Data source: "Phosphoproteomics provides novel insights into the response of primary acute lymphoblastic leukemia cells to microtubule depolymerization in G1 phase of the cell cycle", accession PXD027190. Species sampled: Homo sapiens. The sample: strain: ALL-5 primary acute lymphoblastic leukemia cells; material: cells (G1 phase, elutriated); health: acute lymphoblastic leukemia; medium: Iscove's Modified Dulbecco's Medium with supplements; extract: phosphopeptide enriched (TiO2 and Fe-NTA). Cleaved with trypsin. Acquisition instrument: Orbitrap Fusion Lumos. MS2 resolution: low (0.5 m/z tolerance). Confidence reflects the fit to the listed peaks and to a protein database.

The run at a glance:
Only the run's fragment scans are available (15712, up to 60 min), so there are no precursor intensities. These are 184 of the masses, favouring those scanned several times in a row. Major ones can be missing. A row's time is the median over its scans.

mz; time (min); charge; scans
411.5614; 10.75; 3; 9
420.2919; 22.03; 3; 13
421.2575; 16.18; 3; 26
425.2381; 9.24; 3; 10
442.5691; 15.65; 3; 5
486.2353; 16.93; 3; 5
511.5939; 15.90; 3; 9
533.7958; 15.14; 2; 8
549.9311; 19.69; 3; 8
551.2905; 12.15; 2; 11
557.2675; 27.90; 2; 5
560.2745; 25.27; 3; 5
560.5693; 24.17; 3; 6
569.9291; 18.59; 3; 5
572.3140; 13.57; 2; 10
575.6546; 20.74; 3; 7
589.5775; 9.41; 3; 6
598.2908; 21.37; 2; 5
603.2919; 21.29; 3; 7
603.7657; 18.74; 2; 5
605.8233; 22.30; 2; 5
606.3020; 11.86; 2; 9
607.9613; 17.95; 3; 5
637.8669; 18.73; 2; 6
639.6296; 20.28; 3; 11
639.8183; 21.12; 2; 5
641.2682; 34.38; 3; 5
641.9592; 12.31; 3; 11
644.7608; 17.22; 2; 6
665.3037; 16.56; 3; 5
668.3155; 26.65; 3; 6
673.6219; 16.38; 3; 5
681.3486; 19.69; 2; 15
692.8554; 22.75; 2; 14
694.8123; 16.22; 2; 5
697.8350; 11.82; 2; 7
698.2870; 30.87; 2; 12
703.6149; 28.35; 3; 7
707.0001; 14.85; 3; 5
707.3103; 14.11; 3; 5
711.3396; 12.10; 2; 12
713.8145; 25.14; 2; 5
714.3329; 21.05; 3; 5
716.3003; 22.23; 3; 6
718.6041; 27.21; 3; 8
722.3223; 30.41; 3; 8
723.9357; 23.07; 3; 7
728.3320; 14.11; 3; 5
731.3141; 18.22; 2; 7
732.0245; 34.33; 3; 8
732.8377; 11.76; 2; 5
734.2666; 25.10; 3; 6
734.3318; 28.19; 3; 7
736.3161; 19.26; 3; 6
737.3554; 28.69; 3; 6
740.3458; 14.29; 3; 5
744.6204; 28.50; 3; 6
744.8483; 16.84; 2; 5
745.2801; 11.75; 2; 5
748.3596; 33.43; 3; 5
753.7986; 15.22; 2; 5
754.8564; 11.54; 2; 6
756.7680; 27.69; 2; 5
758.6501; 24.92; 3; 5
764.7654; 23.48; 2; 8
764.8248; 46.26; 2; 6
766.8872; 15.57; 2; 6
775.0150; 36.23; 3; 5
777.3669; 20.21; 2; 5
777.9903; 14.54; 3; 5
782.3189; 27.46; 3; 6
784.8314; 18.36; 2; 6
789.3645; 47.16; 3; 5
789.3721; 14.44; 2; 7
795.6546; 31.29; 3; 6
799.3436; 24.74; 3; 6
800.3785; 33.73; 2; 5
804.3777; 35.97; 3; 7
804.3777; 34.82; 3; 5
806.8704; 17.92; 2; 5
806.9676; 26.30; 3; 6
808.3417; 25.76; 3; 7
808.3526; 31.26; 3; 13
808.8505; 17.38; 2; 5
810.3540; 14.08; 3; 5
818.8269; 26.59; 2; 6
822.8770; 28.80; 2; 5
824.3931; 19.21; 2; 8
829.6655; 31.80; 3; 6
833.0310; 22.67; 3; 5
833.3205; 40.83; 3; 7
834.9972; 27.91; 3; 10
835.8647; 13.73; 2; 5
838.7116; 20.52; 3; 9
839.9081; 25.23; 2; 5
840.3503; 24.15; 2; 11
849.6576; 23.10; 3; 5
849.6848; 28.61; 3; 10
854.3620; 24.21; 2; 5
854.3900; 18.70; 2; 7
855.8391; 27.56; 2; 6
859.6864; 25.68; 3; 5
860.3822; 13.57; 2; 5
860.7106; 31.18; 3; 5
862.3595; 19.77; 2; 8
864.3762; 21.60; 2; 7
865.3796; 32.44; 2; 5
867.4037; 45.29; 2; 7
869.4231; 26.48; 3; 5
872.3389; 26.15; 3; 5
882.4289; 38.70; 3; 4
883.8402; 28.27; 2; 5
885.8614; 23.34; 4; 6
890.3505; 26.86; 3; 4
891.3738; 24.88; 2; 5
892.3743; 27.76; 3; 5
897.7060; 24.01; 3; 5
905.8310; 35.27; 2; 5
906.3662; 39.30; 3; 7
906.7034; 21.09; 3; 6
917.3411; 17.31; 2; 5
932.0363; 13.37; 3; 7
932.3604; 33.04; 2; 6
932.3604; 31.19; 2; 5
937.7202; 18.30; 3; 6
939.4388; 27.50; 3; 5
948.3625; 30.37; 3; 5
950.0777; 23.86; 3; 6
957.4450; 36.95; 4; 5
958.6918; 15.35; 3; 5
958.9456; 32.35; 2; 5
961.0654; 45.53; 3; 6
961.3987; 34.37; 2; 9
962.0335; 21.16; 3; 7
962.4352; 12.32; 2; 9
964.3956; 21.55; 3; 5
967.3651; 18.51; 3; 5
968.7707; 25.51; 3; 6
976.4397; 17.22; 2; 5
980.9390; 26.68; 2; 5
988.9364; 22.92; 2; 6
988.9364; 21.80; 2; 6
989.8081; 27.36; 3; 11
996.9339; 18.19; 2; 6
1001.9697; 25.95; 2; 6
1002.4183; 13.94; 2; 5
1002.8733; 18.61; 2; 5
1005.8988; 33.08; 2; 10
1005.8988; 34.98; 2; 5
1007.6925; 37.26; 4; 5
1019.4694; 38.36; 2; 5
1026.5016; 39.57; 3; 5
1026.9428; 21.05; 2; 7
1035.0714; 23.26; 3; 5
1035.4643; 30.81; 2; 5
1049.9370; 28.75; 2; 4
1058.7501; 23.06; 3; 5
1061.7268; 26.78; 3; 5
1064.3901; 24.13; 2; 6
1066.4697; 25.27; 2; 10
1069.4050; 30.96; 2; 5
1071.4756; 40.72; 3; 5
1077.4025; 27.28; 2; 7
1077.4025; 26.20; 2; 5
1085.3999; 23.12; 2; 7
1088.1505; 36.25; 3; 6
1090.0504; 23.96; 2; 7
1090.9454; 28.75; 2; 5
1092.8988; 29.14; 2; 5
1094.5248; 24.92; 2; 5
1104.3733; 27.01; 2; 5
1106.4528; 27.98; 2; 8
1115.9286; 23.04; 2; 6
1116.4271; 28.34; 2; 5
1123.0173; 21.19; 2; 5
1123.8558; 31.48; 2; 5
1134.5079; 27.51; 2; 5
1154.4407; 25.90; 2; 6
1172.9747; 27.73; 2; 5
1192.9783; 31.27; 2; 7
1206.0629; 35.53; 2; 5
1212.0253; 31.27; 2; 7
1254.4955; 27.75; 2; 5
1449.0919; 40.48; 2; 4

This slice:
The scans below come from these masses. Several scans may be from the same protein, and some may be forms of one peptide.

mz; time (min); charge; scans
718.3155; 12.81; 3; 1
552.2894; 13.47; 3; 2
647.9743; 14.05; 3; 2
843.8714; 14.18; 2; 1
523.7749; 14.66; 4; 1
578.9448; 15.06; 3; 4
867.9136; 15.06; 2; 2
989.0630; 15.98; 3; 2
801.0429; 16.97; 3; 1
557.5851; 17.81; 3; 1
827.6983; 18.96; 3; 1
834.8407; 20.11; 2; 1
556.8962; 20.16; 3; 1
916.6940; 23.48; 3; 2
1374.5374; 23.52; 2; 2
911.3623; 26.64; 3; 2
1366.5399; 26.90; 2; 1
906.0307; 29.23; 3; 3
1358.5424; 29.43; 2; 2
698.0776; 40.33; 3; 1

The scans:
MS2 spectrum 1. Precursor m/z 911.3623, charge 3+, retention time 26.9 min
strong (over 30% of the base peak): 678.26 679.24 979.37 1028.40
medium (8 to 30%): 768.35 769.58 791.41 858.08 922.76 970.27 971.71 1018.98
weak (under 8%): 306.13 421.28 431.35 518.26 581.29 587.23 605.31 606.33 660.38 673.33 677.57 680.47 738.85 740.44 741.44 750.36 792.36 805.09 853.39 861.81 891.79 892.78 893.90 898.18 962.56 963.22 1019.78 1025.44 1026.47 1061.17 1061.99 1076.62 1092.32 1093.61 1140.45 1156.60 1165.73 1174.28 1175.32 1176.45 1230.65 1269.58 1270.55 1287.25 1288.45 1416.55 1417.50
Peak labels: y2 (306.13); b4 (605.31); b4+i (606.33); y5 (678.26); y5+i (679.24); a5 (740.44); b5-H2O (750.36); b5 (768.35); y6 (791.41); y6+i (792.36); b15-H3PO4(2+) (858.08); b16-H3PO4(2+) (922.76); b16-H2O(2+) (962.56); b16(2+) (971.71); b17-H3PO4(2+) (979.37); b17-H2O(2+) (1018.98); b8 (1025.44); b8+i (1026.47); b17(2+) (1028.40); b18(2+) (1076.62); b9 (1140.45); b10 (1269.58); b11 (1416.55); b11+i (1417.50)
Call: (+229.16)-SNSSYLGSDEM(+15.99)GS(+79.97)GDELPC(+57.02)DMR (0.99)
Source protein: Phosphatidylinositol 3,4,5-trisphosphate-dependent Rac exchanger 1 protein (PREX1, Q8TCU6)

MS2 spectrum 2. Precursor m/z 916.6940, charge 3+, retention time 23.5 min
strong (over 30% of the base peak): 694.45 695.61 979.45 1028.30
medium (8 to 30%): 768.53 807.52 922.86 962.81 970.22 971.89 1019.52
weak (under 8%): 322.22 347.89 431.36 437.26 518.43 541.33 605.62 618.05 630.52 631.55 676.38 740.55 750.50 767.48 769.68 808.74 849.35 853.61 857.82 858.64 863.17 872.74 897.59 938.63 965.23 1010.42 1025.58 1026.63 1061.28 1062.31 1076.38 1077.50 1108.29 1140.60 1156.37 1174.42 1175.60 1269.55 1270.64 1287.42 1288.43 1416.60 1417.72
Compared with scan 1, the neutral mass is about 16.00 Da heavier. Shared peaks include scan 1's b4, b5, b8, b9 and b17(2+). Moved by the same mass: that scan's y5 to 694.45, y6 to 807.52.
Peak labels: b2 (431.36); b3 (518.43); b4 (605.62); y5 (694.45); y5+i (695.61); b5-H2O (750.50); b5 (768.53); b5+i (769.68); y6 (807.52); b14(2+) (849.35); b16-H3PO4(2+) (922.86); b7 (938.63); b16-H2O(2+) (962.81); b8 (1025.58); b8+i (1026.63); b17(2+) (1028.30); b9 (1140.60)
Call: (+229.16)-SNSSYLGSDEM(+15.99)GS(+79.97)GDELPC(+57.02)DM(+15.99)R (0.99)
Source protein: Phosphatidylinositol 3,4,5-trisphosphate-dependent Rac exchanger 1 protein (PREX1, Q8TCU6)

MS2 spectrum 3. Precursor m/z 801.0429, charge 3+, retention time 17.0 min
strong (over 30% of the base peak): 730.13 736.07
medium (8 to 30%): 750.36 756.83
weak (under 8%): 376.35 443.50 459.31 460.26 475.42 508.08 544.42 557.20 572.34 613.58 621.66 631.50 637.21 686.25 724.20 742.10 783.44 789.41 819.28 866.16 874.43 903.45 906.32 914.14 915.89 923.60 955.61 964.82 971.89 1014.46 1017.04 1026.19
Peak labels: y1 (376.35); b4-H3PO4(2+) (443.50); b2 (459.31); b2+i (460.26); y2 (475.42); y3-H3PO4 (544.42); y4-H3PO4 (631.50); b13-H3PO4(2+) (964.82)
Call: (+229.16)-NDK(+229.16)S(+79.97)EEEQSSSS(+79.97)VK(+229.16) (0.30) or (+229.16)-NDK(+229.16)S(+79.97)EEEQSSS(+79.97)SVK(+229.16) (0.25) or (+229.16)-NDK(+229.16)S(+79.97)EEEQSS(+79.97)SSVK(+229.16) (0.15) or (+229.16)-NDK(+229.16)S(+79.97)EEEQS(+79.97)SSSVK(+229.16) (0.15)
Positional isomers that this scan does not fully resolve.
Source protein: Heterogeneous nuclear ribonucleoproteins C1/C2 (HNRNPC, P07910)

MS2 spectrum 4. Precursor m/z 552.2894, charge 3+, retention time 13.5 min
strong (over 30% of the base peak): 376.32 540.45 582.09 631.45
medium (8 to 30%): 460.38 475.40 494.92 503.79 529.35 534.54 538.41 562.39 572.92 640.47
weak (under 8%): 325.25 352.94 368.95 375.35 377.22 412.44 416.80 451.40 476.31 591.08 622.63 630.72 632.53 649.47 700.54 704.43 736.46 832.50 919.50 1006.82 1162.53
Peak labels: y1 (376.32); y1+i (377.22); b5(2+) (416.80); b6-H2O(2+) (451.40); b6(2+) (460.38); y2 (475.40); b7-H2O(2+) (494.92); b7(2+) (503.79); b8-H2O(2+) (538.41); y8(2+) (540.45); y3 (562.39); b9-H2O(2+) (582.09); b9(2+) (591.08); b10-H2O(2+) or y4-H2O (631.45); b10(2+) (640.47); y4 (649.47); b4 (704.43); y5 (736.46); b5 (832.50); b6 (919.50)
Call: (+229.16)-SEEEQSSSSVK(+229.16) (0.99)
Source protein: Heterogeneous nuclear ribonucleoproteins C1/C2 (HNRNPC, P07910)

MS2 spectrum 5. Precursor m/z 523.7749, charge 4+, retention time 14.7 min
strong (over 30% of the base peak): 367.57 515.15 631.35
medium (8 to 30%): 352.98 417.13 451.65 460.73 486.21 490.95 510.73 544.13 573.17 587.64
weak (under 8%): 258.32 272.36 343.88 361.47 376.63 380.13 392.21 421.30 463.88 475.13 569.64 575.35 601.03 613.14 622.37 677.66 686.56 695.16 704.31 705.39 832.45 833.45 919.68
Peak labels: b4(2+) (352.98); y2(2+) (367.57); y3(2+) or b5(2+) (417.13); y4(2+) (460.73); y8(3+) (463.88); b3 (575.35); b8(2+) (587.64); b4 (704.31); b4+i (705.39); b5 (832.45); b5+i (833.45); y4 (919.68)
Call: (+229.16)-SEEEQS(+79.97)SSSVK(+229.16)K(+229.16) (0.45) or (+229.16)-SEEEQSS(+79.97)SSVK(+229.16)K(+229.16) (0.20) or (+229.16)-SEEEQSSS(+79.97)SVK(+229.16)K(+229.16) (0.20) or (+229.16)-SEEEQSSSS(+79.97)VK(+229.16)K(+229.16) (0.10)
Positional isomers that this scan does not fully resolve.
Source protein: Heterogeneous nuclear ribonucleoproteins C1/C2 (HNRNPC, P07910)

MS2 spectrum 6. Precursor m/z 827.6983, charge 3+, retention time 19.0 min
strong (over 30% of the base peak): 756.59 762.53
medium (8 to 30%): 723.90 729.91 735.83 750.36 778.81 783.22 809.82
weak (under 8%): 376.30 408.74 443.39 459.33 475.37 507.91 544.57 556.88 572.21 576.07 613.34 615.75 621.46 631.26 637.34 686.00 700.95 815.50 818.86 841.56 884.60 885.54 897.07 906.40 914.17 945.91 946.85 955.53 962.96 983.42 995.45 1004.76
Peak labels: y1 (376.30); b2 (459.33); y2 (475.37); b13-H3PO4(2+) (1004.76)
Call: (+229.16)-NDK(+229.16)S(+79.97)EEEQSS(+79.97)SS(+79.97)VK(+229.16) (0.25) or (+229.16)-NDK(+229.16)S(+79.97)EEEQSS(+79.97)S(+79.97)SVK(+229.16) (0.20) or (+229.16)-NDK(+229.16)S(+79.97)EEEQS(+79.97)SSS(+79.97)VK(+229.16) (0.15) or (+229.16)-NDK(+229.16)S(+79.97)EEEQS(+79.97)SS(+79.97)SVK(+229.16) (0.15)
Positional isomers that this scan does not fully resolve.
Source protein: Heterogeneous nuclear ribonucleoproteins C1/C2 (HNRNPC, P07910), if the peptide is right

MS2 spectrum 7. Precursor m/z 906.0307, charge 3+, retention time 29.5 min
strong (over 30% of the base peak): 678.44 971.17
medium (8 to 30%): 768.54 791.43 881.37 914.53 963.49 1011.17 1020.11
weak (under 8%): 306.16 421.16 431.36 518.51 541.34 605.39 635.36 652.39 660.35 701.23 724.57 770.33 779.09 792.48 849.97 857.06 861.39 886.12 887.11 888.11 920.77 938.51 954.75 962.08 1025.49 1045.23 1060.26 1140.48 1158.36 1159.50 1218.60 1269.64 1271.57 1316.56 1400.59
Relative to scan 1, the neutral mass is about 15.99 Da lighter. Shared peaks include scan 1's b4, b5, b8, b9, b10, y2, y5 and y6. Shifted by that mass, divided by the ion's charge: that scan's b11 to 1400.59, b16(2+) to 963.49, b17(2+) to 1020.11.
Peak labels: y2 (306.16); b2 (431.36); b4 (605.39); y5 (678.44); y12(2+) (724.57); b5 (768.54); y6 (791.43); b15-H3PO4(2+) (849.97); b16-H3PO4(2+) (914.53); b7 (938.51); b16(2+) (963.49); b17-H3PO4(2+) (971.17); b17-H2O(2+) (1011.17); b17(2+) (1020.11); b8 (1025.49); b9 (1140.48); y11-H3PO4 (1218.60); b10 (1269.64); b21(2+) (1271.57); y11 (1316.56); b11 (1400.59)
Call: (+229.16)-SNSSYLGSDEMGS(+79.97)GDELPC(+57.02)DMR (0.99)
Source protein: Phosphatidylinositol 3,4,5-trisphosphate-dependent Rac exchanger 1 protein (PREX1, Q8TCU6)

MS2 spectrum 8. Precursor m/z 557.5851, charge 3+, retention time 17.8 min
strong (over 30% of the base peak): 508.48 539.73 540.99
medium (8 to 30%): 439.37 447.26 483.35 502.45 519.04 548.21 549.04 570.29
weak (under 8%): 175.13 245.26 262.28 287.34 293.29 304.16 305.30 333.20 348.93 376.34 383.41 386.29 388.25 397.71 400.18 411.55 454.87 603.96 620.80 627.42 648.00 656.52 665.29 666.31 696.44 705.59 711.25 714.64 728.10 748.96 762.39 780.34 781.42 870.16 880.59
Peak labels: y2 (262.28); y3 (333.20); y8(2+) (439.37); y4 (447.26); b8-H3PO4(2+) (454.87); b3 (483.35); y10-H3PO4(2+) (502.45); b4 (570.29); b10-H2O(2+) (603.96); b11-H3PO4(2+) (620.80); b5 (627.42); y6 (665.29); y6+i (666.31); b6-H3PO4 (696.44); b12(2+) (705.59); y7 (780.34); y7+i (781.42)
Call: (+229.16)-GPVSGS(+79.97)PDSMNASR (0.98)
Source protein: Inhibitor of nuclear factor kappa-B kinase subunit beta (IKBKB, O14920)

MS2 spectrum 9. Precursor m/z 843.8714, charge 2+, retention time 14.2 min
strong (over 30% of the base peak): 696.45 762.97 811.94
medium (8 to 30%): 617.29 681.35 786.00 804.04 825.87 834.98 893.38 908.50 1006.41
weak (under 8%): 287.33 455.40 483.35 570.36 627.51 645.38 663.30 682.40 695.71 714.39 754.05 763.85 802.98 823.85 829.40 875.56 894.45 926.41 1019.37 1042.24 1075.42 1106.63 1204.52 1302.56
Relative to scan 8, this peptide measures about 15.99 Da heavier. Shared peaks include that scan's b3 and b4. Moved by the same mass: that scan's y6 to 681.35.
Peak labels: b3 (483.35); b4 (570.36); y6 (681.35); y6+i (682.40); b6-H3PO4 (696.45); precursor-H2O(2+) (834.98); y8-H2O (875.56); y8 (893.38); y8+i (894.45); b8-H3PO4 (908.50); b8 (1006.41); y10-H3PO4 (1019.37); y13-H3PO4 (1302.56)
Call: (+229.16)-GPVSGS(+79.97)PDSM(+15.99)NASR (0.85)
Source protein: Inhibitor of nuclear factor kappa-B kinase subunit beta (IKBKB, O14920)

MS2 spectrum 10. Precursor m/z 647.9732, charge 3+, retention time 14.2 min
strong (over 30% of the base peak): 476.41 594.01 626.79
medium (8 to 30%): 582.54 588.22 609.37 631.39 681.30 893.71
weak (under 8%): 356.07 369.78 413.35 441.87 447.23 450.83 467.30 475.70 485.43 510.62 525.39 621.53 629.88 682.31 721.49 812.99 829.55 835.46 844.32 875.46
Peak labels: b8-H3PO4(2+) (476.41); b10-H3PO4(2+) (582.54); y5 or y11-H2O(2+) (594.01); b4-H2O (621.53); b10(2+) (631.39); y6 (681.30); y6+i (682.31)
Call: (+229.16)-VRGPVSGS(+79.97)PDSM(+15.99)NASR (0.98)
Source protein: Inhibitor of nuclear factor kappa-B kinase subunit beta (IKBKB, O14920)

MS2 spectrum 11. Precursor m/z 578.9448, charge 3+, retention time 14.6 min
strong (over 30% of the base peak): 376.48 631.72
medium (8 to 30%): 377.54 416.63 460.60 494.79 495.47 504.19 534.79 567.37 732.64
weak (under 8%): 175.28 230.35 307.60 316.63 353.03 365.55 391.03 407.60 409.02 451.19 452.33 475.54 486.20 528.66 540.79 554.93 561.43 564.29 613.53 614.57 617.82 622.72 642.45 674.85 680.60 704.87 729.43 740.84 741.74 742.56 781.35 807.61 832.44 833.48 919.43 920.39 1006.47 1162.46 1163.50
Relative to scan 4, this peptide measures about 79.97 Da heavier. Shared peaks include that scan's b5, b5(2+), b6, b6(2+), b7(2+), y1 and y2. Moved by the same mass, divided by the ion's charge: that scan's b10(2+) to 680.60, y3 to 642.45.
Peak labels: y4(2+) (365.55); y1 (376.48); y1+i (377.54); y5(2+) (409.02); b5(2+) (416.63); y6(2+) (452.33); b6(2+) (460.60); y2 (475.54); b7-H2O(2+) (494.79); b7(2+) (504.19); b10-H3PO4(2+) or y4-H3PO4 (631.72); y3 (642.45); b10(2+) (680.60); b5 (832.44); b5+i (833.48); b6 (919.43); b6+i (920.39)
Call: (+229.16)-SEEEQSSSS(+79.97)VK(+229.16) (0.80) or (+229.16)-SEEEQSSS(+79.97)SVK(+229.16) (0.20)
Positional isomers that this scan does not fully resolve.
Source protein: Heterogeneous nuclear ribonucleoproteins C1/C2 (HNRNPC, P07910)

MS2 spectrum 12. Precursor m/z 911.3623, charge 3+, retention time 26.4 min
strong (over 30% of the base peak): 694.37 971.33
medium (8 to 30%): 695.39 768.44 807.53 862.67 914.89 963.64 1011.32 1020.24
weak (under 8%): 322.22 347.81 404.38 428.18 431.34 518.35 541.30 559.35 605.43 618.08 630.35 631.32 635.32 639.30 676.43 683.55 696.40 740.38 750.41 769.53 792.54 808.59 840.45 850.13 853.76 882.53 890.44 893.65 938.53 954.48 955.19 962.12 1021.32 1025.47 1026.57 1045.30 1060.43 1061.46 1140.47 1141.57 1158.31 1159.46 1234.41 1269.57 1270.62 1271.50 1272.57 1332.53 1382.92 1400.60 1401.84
Same precursor as scan 1. A modification may sit on another residue here, which would move the fragments between the two sites. The peaks in common include that scan's b4, b5, b8, b9 and b10.
Peak labels: y2 (322.22); b2 (431.34); b4 (605.43); y5 (694.37); y5+i (695.39); b5-H2O (750.41); b5 (768.44); b5+i (769.53); y6 (807.53); y6+i (808.59); b15-H3PO4(2+) (850.13); b7 (938.53); b16-H2O(2+) (954.48); b16(2+) (963.64); b17-H3PO4(2+) (971.33); b17(2+) (1020.24); b8 (1025.47); b8+i (1026.57); b9 (1140.47); b9+i (1141.57); b10 (1269.57); y11 (1332.53); b11 (1400.60)
Call: (+229.16)-SNSSYLGSDEMGS(+79.97)GDELPC(+57.02)DM(+15.99)R (0.99)
Source protein: Phosphatidylinositol 3,4,5-trisphosphate-dependent Rac exchanger 1 protein (PREX1, Q8TCU6)

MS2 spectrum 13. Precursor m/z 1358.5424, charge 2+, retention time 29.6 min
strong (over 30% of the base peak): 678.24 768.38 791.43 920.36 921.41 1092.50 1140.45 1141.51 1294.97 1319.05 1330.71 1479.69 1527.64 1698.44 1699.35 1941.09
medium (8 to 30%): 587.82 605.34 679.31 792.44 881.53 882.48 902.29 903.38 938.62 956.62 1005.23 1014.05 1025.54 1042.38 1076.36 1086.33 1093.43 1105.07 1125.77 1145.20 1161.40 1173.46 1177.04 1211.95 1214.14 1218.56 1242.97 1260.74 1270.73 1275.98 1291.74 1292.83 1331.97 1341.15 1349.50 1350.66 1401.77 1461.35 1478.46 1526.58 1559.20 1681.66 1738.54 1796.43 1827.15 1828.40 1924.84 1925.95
Same neutral mass as scan 7, in a different charge state and at about the same time. Recurring here: scan 7's b4, b5, b7, b8, b9, y5 and y6.
Peak labels: b4 (605.34); y5 (678.24); y5+i (679.31); b5 (768.38); y6 (791.43); y6+i (792.44); b6 (881.53); b6+i (882.48); y7 (920.36); y7+i (921.41); b7 (938.62); b8 (1025.54); y9 (1092.50); y9+i (1093.43); b9 (1140.45); b9+i (1141.51); y10-H3PO4 (1161.40); y11-H3PO4 (1218.56); b13-H3PO4 (1526.58); b14 (1681.66)
Call: (+229.16)-SNSSYLGSDEMGS(+79.97)GDELPC(+57.02)DMR (0.98)
Source protein: Phosphatidylinositol 3,4,5-trisphosphate-dependent Rac exchanger 1 protein (PREX1, Q8TCU6)

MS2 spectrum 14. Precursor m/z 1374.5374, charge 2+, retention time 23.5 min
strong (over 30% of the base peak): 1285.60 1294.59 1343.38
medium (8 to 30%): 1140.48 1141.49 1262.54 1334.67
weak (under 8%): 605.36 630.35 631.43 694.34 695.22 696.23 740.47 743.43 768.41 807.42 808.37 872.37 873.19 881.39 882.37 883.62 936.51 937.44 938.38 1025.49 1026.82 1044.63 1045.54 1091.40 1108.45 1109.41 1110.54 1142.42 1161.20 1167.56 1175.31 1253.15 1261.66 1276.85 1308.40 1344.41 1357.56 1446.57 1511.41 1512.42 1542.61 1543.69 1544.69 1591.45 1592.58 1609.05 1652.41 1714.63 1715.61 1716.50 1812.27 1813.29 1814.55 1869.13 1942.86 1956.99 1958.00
Same neutral mass as scan 2, at another charge and at about the same time. The peaks in common include scan 2's b5, b9, y5 and y6.
Peak labels: y5 (694.34); y5+i (695.22); b5 (768.41); y6 (807.42); y6+i (808.37); b6 (881.39); b6+i (882.37); y7 (936.51); y7+i (937.44); y9 (1108.45); b9 (1140.48); b9+i (1141.49); b13-H3PO4 (1542.61); b15-H3PO4 (1714.63); b15-H3PO4+i (1715.61)
Call: (+229.16)-SNSSYLGSDEM(+15.99)GS(+79.97)GDELPC(+57.02)DM(+15.99)R (0.90)
Source protein: Phosphatidylinositol 3,4,5-trisphosphate-dependent Rac exchanger 1 protein (PREX1, Q8TCU6)

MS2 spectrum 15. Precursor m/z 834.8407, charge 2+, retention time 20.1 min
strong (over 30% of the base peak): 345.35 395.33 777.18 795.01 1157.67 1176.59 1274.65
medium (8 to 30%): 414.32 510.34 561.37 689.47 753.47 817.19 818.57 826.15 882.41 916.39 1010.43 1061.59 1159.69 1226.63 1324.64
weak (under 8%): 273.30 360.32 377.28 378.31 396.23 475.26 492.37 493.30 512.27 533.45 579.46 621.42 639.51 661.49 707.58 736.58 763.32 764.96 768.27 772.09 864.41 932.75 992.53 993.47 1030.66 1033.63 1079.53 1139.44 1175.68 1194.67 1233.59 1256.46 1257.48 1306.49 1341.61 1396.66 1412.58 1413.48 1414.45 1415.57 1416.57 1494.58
Peak labels: b1 (345.35); y3 (395.33); y3+i (396.23); b2-H3PO4 (414.32); y4-H2O (492.37); y4-NH3 (493.30); y4 (510.34); b2 (512.27); b3-H3PO4 (561.37); y5-H2O (621.42); y5 (639.51); b4-H3PO4 (689.47); y6 (753.47); b5-H3PO4 (818.57); precursor-H2O(2+) (826.15); y7-H2O (864.41); y7 (882.41); b5 (916.39); y8-H2O (992.53); y8 (1010.43); b6 (1030.66); b7-H3PO4 (1061.59); y9 (1157.67); b7 (1159.69); b8-H3PO4 (1176.59); y10-H3PO4 (1226.63); b9-H3PO4 (1233.59); b8 (1274.65); y10 (1324.64); b10-H3PO4 (1396.66); b10 (1494.58)
Call: (+229.16)-DS(+79.97)FQENEDGYR (0.99)
Source protein: Terminal uridylyltransferase 7 (TUT7, Q5VYS8)

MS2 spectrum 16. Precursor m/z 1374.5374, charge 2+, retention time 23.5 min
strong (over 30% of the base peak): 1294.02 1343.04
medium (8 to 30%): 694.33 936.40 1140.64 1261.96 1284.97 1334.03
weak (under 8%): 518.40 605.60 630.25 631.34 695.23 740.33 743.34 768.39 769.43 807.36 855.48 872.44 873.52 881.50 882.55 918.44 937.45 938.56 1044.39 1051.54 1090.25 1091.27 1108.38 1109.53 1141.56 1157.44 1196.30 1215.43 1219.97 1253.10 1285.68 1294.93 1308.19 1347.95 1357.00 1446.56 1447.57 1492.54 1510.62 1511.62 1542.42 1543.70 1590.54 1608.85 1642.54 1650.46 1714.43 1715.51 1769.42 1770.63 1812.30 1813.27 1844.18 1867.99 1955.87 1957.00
The same precursor as scan 14 and at about the same time. Shared peaks include scan 14's b5, b6, b9, y5, y6, y7 and y9.
Peak labels: y5 (694.33); y5+i (695.23); b5 (768.39); b5+i (769.43); y6 (807.36); b6 (881.50); y7 (936.40); y7+i (937.45); y9 (1108.38); y9+i (1109.53); b9 (1140.64); b9+i (1141.56); y13-H3PO4 (1510.62); b17-H3PO4 (1957.00)
Call: (+229.16)-SNSSYLGSDEM(+15.99)GS(+79.97)GDELPC(+57.02)DM(+15.99)R (0.98)
Source protein: Phosphatidylinositol 3,4,5-trisphosphate-dependent Rac exchanger 1 protein (PREX1, Q8TCU6)

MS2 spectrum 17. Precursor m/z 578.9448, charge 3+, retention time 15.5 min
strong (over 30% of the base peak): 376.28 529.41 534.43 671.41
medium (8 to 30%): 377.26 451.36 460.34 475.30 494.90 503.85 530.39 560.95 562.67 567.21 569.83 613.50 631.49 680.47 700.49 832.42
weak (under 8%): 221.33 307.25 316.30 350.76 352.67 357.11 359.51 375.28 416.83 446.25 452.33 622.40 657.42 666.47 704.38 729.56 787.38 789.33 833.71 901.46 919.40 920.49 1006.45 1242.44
Relative to scan 4, the neutral mass is about 79.97 Da heavier. The peaks in common include scan 4's b4, b5, b5(2+), b6, b6(2+), b7(2+), y1 and y2. Shifted by that mass, divided by the ion's charge: that scan's b10(2+) to 680.47, y4 to 729.56.
Peak labels: y4-H3PO4(2+) (316.30); b4(2+) (352.67); y1 (376.28); y1+i (377.26); b5(2+) (416.83); b2 (446.25); b6-H2O(2+) (451.36); b6(2+) (460.34); y2 (475.30); b7-H2O(2+) (494.90); b7(2+) (503.85); b10-H3PO4(2+) or y4-H3PO4 (631.49); b10-H2O(2+) (671.41); b10(2+) (680.47); b4 (704.38); y4 (729.56); b5 (832.42); b6-H2O (901.46); b6 (919.40); b6+i (920.49); b7 (1006.45); b9-H2O (1242.44)
Call: (+229.16)-SEEEQSSS(+79.97)SVK(+229.16) (0.75) or (+229.16)-SEEEQSSSS(+79.97)VK(+229.16) (0.20)
Positional isomers that this scan does not fully resolve.
Source protein: Heterogeneous nuclear ribonucleoproteins C1/C2 (HNRNPC, P07910)

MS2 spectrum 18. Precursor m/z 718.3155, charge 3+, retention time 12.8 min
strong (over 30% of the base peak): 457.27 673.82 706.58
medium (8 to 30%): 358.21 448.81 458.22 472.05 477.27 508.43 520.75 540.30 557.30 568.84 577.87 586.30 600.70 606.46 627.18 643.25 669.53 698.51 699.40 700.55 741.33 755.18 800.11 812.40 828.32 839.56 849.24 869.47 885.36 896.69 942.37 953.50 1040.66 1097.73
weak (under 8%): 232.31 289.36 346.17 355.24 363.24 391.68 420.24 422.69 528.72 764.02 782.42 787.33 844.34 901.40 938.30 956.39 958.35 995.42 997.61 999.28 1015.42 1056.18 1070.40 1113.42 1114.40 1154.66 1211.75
Peak labels: y2 (232.31); y3 (289.36); y4 (346.17); b1 (358.21); y12-H3PO4(2+) (422.69); b2 (457.27); b2+i (458.22); y15-H3PO4(2+) (508.43); y14(2+) (528.72); y15(2+) (557.30); b13-H2O(2+) (568.84); b13(2+) (577.87); y8-H3PO4 (586.30); y16(2+) (600.70); b14(2+) (606.46); y7 (627.18); y9-H3PO4 (643.25); b17(2+) or y20-NH3(2+) (706.58); y9 (741.33); b19-H2O(2+) (755.18); b19(2+) (764.02); b7 (782.42); y11-H3PO4 (787.33); y24-H3PO4(2+) or y23(2+) (800.11); y10 (828.32); b8 (839.56); y12-H3PO4 (844.34); y24(2+) or y25-H3PO4(2+) (849.24); y11 (885.36); b9 (896.69); y13-H3PO4 (901.40); y12 (942.37); b10 (953.50); y14-H3PO4 (958.35); y13 (999.28); y15-H3PO4 (1015.42); b11 (1040.66); b12 (1097.73); y15 (1113.42); y15+i (1114.40); b13 (1154.66); b14 (1211.75)
Call: (+229.16)-QVPGGGGGGGSGGGGGSGGGGS(+79.97)GGGR (0.99)
Source protein: Signal recognition particle subunit SRP68 (SRP68, Q9UHB9)

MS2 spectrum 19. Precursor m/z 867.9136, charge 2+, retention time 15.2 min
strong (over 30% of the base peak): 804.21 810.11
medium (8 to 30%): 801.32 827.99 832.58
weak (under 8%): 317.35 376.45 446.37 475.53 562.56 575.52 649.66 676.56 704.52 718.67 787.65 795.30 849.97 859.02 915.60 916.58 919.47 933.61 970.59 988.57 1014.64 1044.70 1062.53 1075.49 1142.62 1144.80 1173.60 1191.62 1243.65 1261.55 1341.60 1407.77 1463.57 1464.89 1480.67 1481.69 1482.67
Against scan 4, the neutral mass is about 79.97 Da heavier. Recurring here: that scan's b4, b5, b6, y1, y2, y3 and y4.
Peak labels: b1 (317.35); y1 (376.45); b2 (446.37); y2 (475.53); y3 (562.56); b3 (575.52); y4 (649.66); b4 (704.52); y5-H3PO4 (718.67); b5 (832.58); precursor-H2O(2+) (859.02); b6 (919.47); y7-H3PO4 (933.61); b7-H3PO4 (988.57); b8 (1173.60); b9-NH3 (1243.65); b10-H2O (1341.60)
Call: (+229.16)-SEEEQSS(+79.97)SSVK(+229.16) (0.90)
Source protein: Heterogeneous nuclear ribonucleoproteins C1/C2 (HNRNPC, P07910)

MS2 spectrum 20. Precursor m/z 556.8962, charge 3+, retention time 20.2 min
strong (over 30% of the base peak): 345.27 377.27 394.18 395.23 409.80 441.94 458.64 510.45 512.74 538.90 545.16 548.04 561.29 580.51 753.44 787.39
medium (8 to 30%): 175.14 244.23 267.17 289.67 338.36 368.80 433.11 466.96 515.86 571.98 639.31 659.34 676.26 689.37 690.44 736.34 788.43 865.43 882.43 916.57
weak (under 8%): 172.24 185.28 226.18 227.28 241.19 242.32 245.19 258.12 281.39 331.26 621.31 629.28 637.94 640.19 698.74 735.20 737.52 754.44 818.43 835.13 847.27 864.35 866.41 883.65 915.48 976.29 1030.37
The same neutral mass as scan 15, in a different charge state and at about the same time. The peaks in common include scan 15's b1, b5, b6, y3, y4, y5, y6 and y7.
Peak labels: y1 (175.14); y2 (338.36); b1 (345.27); y6(2+) or y3-H2O (377.27); y3 (395.23); b5-H3PO4(2+) (409.80); y7(2+) (441.94); b5(2+) (458.64); b6-H3PO4(2+) (466.96); y4 (510.45); b6(2+) (515.86); b3-H3PO4 (561.29); b7(2+) (580.51); y5-H2O (621.31); b8(2+) (637.94); y5 (639.31); y5+i (640.19); b3 (659.34); b4-H3PO4 (689.37); b10-H3PO4(2+) (698.74); y6-NH3 (736.34); y6-NH3+i (737.52); y6 (753.44); y6+i (754.44); b4 (787.39); b4+i (788.43); b5-H3PO4 (818.43); y7-NH3 (865.43); y7-NH3+i (866.41); y7 (882.43); b5 (916.57); b6 (1030.37)
Call: (+229.16)-DS(+79.97)FQENEDGYR (0.99)
Source protein: Terminal uridylyltransferase 7 (TUT7, Q5VYS8)

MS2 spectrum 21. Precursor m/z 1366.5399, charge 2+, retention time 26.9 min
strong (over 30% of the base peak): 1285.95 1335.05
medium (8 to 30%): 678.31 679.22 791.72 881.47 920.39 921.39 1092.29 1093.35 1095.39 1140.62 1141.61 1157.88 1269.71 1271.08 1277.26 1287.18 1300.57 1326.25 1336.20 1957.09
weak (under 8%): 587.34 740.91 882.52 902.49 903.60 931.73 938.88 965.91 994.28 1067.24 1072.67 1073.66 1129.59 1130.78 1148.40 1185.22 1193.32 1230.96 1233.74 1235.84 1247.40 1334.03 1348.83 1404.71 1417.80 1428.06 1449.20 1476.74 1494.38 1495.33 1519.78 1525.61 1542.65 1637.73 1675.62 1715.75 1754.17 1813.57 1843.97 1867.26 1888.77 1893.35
Same neutral mass as scan 1, in a different charge state and at about the same time. The peaks in common include scan 1's b9, b10 and y5.
Peak labels: b4-H2O (587.34); y5 (678.31); b6 (881.47); b6+i (882.52); y7-H2O (902.49); y7-H2O+i (903.60); y7 (920.39); y7+i (921.39); y9 (1092.29); y9+i (1093.35); b9 (1140.62); b9+i (1141.61); b10 (1269.71); b13-H3PO4 (1542.65); b16-H3PO4 (1843.97)
Call: (+229.16)-SNSSYLGSDEM(+15.99)GS(+79.97)GDELPC(+57.02)DMR (0.90)
Source protein: Phosphatidylinositol 3,4,5-trisphosphate-dependent Rac exchanger 1 protein (PREX1, Q8TCU6)

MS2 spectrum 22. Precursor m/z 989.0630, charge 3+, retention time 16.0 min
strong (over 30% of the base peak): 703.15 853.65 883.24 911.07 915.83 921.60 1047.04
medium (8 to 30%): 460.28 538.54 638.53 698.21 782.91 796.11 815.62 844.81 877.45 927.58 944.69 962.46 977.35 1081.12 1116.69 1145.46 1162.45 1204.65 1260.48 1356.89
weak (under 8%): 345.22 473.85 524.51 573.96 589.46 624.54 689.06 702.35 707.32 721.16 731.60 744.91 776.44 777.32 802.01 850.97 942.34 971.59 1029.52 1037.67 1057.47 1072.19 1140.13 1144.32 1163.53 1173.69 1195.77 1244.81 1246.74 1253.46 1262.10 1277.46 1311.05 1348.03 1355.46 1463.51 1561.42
Peak labels: b1 (345.22); b2 (460.28); b4(2+) (473.85); b5(2+) (538.54); b6(2+) (573.96); b3 (589.46); b7(2+) (638.53); b14(3+) (698.21); b8(2+) (703.15); y7 (707.32); b15-H3PO4(3+) (721.16); b9(2+) (731.60); y8-H3PO4 (776.44); b17-H3PO4(3+) (782.91); b10(2+) (796.11); b17(3+) (815.62); b11(2+) (853.65); b19(3+) (877.45); b20-H3PO4(3+) (883.24); b12(2+) (911.07); b20(3+) (915.83); b21-H3PO4(3+) (921.60); b5-H2O (1057.47); b15-H3PO4(2+) (1081.12); b16-H3PO4(2+) (1116.69); y19-H3PO4(2+) (1140.13); y10 (1145.46); y11-H3PO4 (1162.45); y11-H3PO4+i (1163.53); b17-H3PO4(2+) (1173.69); y20-H3PO4(2+) (1204.65); y20(2+) (1253.46); y11 (1260.48); y21-H3PO4(2+) (1262.10); y12-H3PO4 (1277.46); y21(2+) (1311.05); y14-H3PO4 (1463.51); y14 (1561.42)
Call: (+229.16)-DDEK(+229.16)EAEEGEDDRDS(+79.97)ANGEDDS (0.60) or (+229.16)-DDEK(+229.16)EAEEGEDDRDSANGEDDS(+79.97) (0.40)
Positional isomers that this scan does not fully resolve.
Source protein: Heterogeneous nuclear ribonucleoproteins C1/C2 (HNRNPC, P07910)

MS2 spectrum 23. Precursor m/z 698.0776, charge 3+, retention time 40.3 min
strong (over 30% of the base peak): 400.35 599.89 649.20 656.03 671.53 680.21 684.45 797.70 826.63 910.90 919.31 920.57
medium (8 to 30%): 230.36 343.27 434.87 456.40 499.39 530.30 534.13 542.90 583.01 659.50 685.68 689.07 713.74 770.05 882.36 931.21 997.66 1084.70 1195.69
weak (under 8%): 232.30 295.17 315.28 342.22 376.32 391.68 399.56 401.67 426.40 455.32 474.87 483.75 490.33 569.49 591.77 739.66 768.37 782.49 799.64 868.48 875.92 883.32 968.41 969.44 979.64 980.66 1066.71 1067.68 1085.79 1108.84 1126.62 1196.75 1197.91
Peak labels: y2 (232.30); a1 (315.28); b1 (343.27); y5(2+) or y9-H3PO4(3+) (400.35); y6-H3PO4(2+) (434.87); b2 (456.40); b7-H2O(2+) (490.33); b7(2+) or y7-H3PO4(2+) (499.39); y8-H3PO4(2+) (542.90); b3 (569.49); y8-H2O(2+) (583.01); y8(2+) (591.77); y10-H3PO4(2+) (656.03); b4 (684.45); y11-H3PO4(2+) (713.74); y12-H3PO4(2+) (770.05); y5-NH3 (782.49); b5 (797.70); y5 (799.64); y13-H3PO4(2+) (826.63); y6-H3PO4 (868.48); b12-H3PO4(2+) (882.36); b13-H3PO4(2+) or b6 (910.90); b12(2+) (931.21); b7-H2O (979.64); b7 (997.66); y8-H3PO4 (1084.70); y8-H3PO4+i (1085.79); b8 (1126.62); b9-H3PO4 (1195.69); b9-H3PO4+i (1196.75)
Call: (+229.16)-IILDLISES(+79.97)PIK(+229.16)GR (0.99)
Source protein: Heterogeneous nuclear ribonucleoprotein K (HNRNPK, P61978)

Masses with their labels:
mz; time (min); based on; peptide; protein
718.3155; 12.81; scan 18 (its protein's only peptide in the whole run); (+229.16)-QVPGGGGGGGSGGGGGSGGGGS(+79.97)GGGR; SRP68 (rests on one peptide)
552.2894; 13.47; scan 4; (+229.16)-SEEEQSSSSVK(+229.16); HNRNPC
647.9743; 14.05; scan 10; (+229.16)-VRGPVSGS(+79.97)PDSM(+15.99)NASR; IKBKB
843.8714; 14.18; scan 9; (+229.16)-GPVSGS(+79.97)PDSM(+15.99)NASR; IKBKB
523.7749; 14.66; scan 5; (+229.16)-SEEEQS(+79.97)SSSVK(+229.16)K(+229.16) (site uncertain); HNRNPC
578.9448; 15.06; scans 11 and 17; (+229.16)-SEEEQSSSS(+79.97)VK(+229.16) (site uncertain); HNRNPC
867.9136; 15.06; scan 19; (+229.16)-SEEEQSS(+79.97)SSVK(+229.16); HNRNPC
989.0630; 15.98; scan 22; (+229.16)-DDEK(+229.16)EAEEGEDDRDS(+79.97)ANGEDDS (site uncertain); HNRNPC
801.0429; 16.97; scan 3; (+229.16)-NDK(+229.16)S(+79.97)EEEQSSSS(+79.97)VK(+229.16) (site uncertain); HNRNPC
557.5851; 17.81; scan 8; (+229.16)-GPVSGS(+79.97)PDSMNASR; IKBKB
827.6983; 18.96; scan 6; (+229.16)-NDK(+229.16)S(+79.97)EEEQSS(+79.97)SS(+79.97)VK(+229.16) (only a guess); HNRNPC, if the peptide is right
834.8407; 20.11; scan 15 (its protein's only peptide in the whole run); (+229.16)-DS(+79.97)FQENEDGYR; TUT7 (rests on one peptide)
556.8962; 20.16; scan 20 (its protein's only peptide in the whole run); (+229.16)-DS(+79.97)FQENEDGYR; TUT7 (rests on one peptide)
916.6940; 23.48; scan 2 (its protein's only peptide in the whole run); (+229.16)-SNSSYLGSDEM(+15.99)GS(+79.97)GDELPC(+57.02)DM(+15.99)R; PREX1 (rests on one peptide)
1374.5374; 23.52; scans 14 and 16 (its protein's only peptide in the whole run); (+229.16)-SNSSYLGSDEM(+15.99)GS(+79.97)GDELPC(+57.02)DM(+15.99)R; PREX1 (rests on one peptide)
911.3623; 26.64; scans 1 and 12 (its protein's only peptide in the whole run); (+229.16)-SNSSYLGSDEMGS(+79.97)GDELPC(+57.02)DM(+15.99)R; PREX1 (rests on one peptide)
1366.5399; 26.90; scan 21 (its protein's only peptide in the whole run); (+229.16)-SNSSYLGSDEM(+15.99)GS(+79.97)GDELPC(+57.02)DMR; PREX1 (rests on one peptide)
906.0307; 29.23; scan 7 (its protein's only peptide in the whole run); (+229.16)-SNSSYLGSDEMGS(+79.97)GDELPC(+57.02)DMR; PREX1 (rests on one peptide)
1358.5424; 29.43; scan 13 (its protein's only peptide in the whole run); (+229.16)-SNSSYLGSDEMGS(+79.97)GDELPC(+57.02)DMR; PREX1 (rests on one peptide)
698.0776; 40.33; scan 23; (+229.16)-IILDLISES(+79.97)PIK(+229.16)GR; HNRNPK

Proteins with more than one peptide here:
- Scans 3, 4, 5, 11, 17, 19 and 22: 4 peptides of Heterogeneous nuclear ribonucleoproteins C1/C2 (HNRNPC, P07910). These scans cover residues 230-244 and 285-306 of its 306 residues. Scan 6 may belong here too.
- Scans 8, 9 and 10: 2 peptides of Inhibitor of nuclear factor kappa-B kinase subunit beta (IKBKB, O14920). These scans cover residues 665-680 of its 756 residues.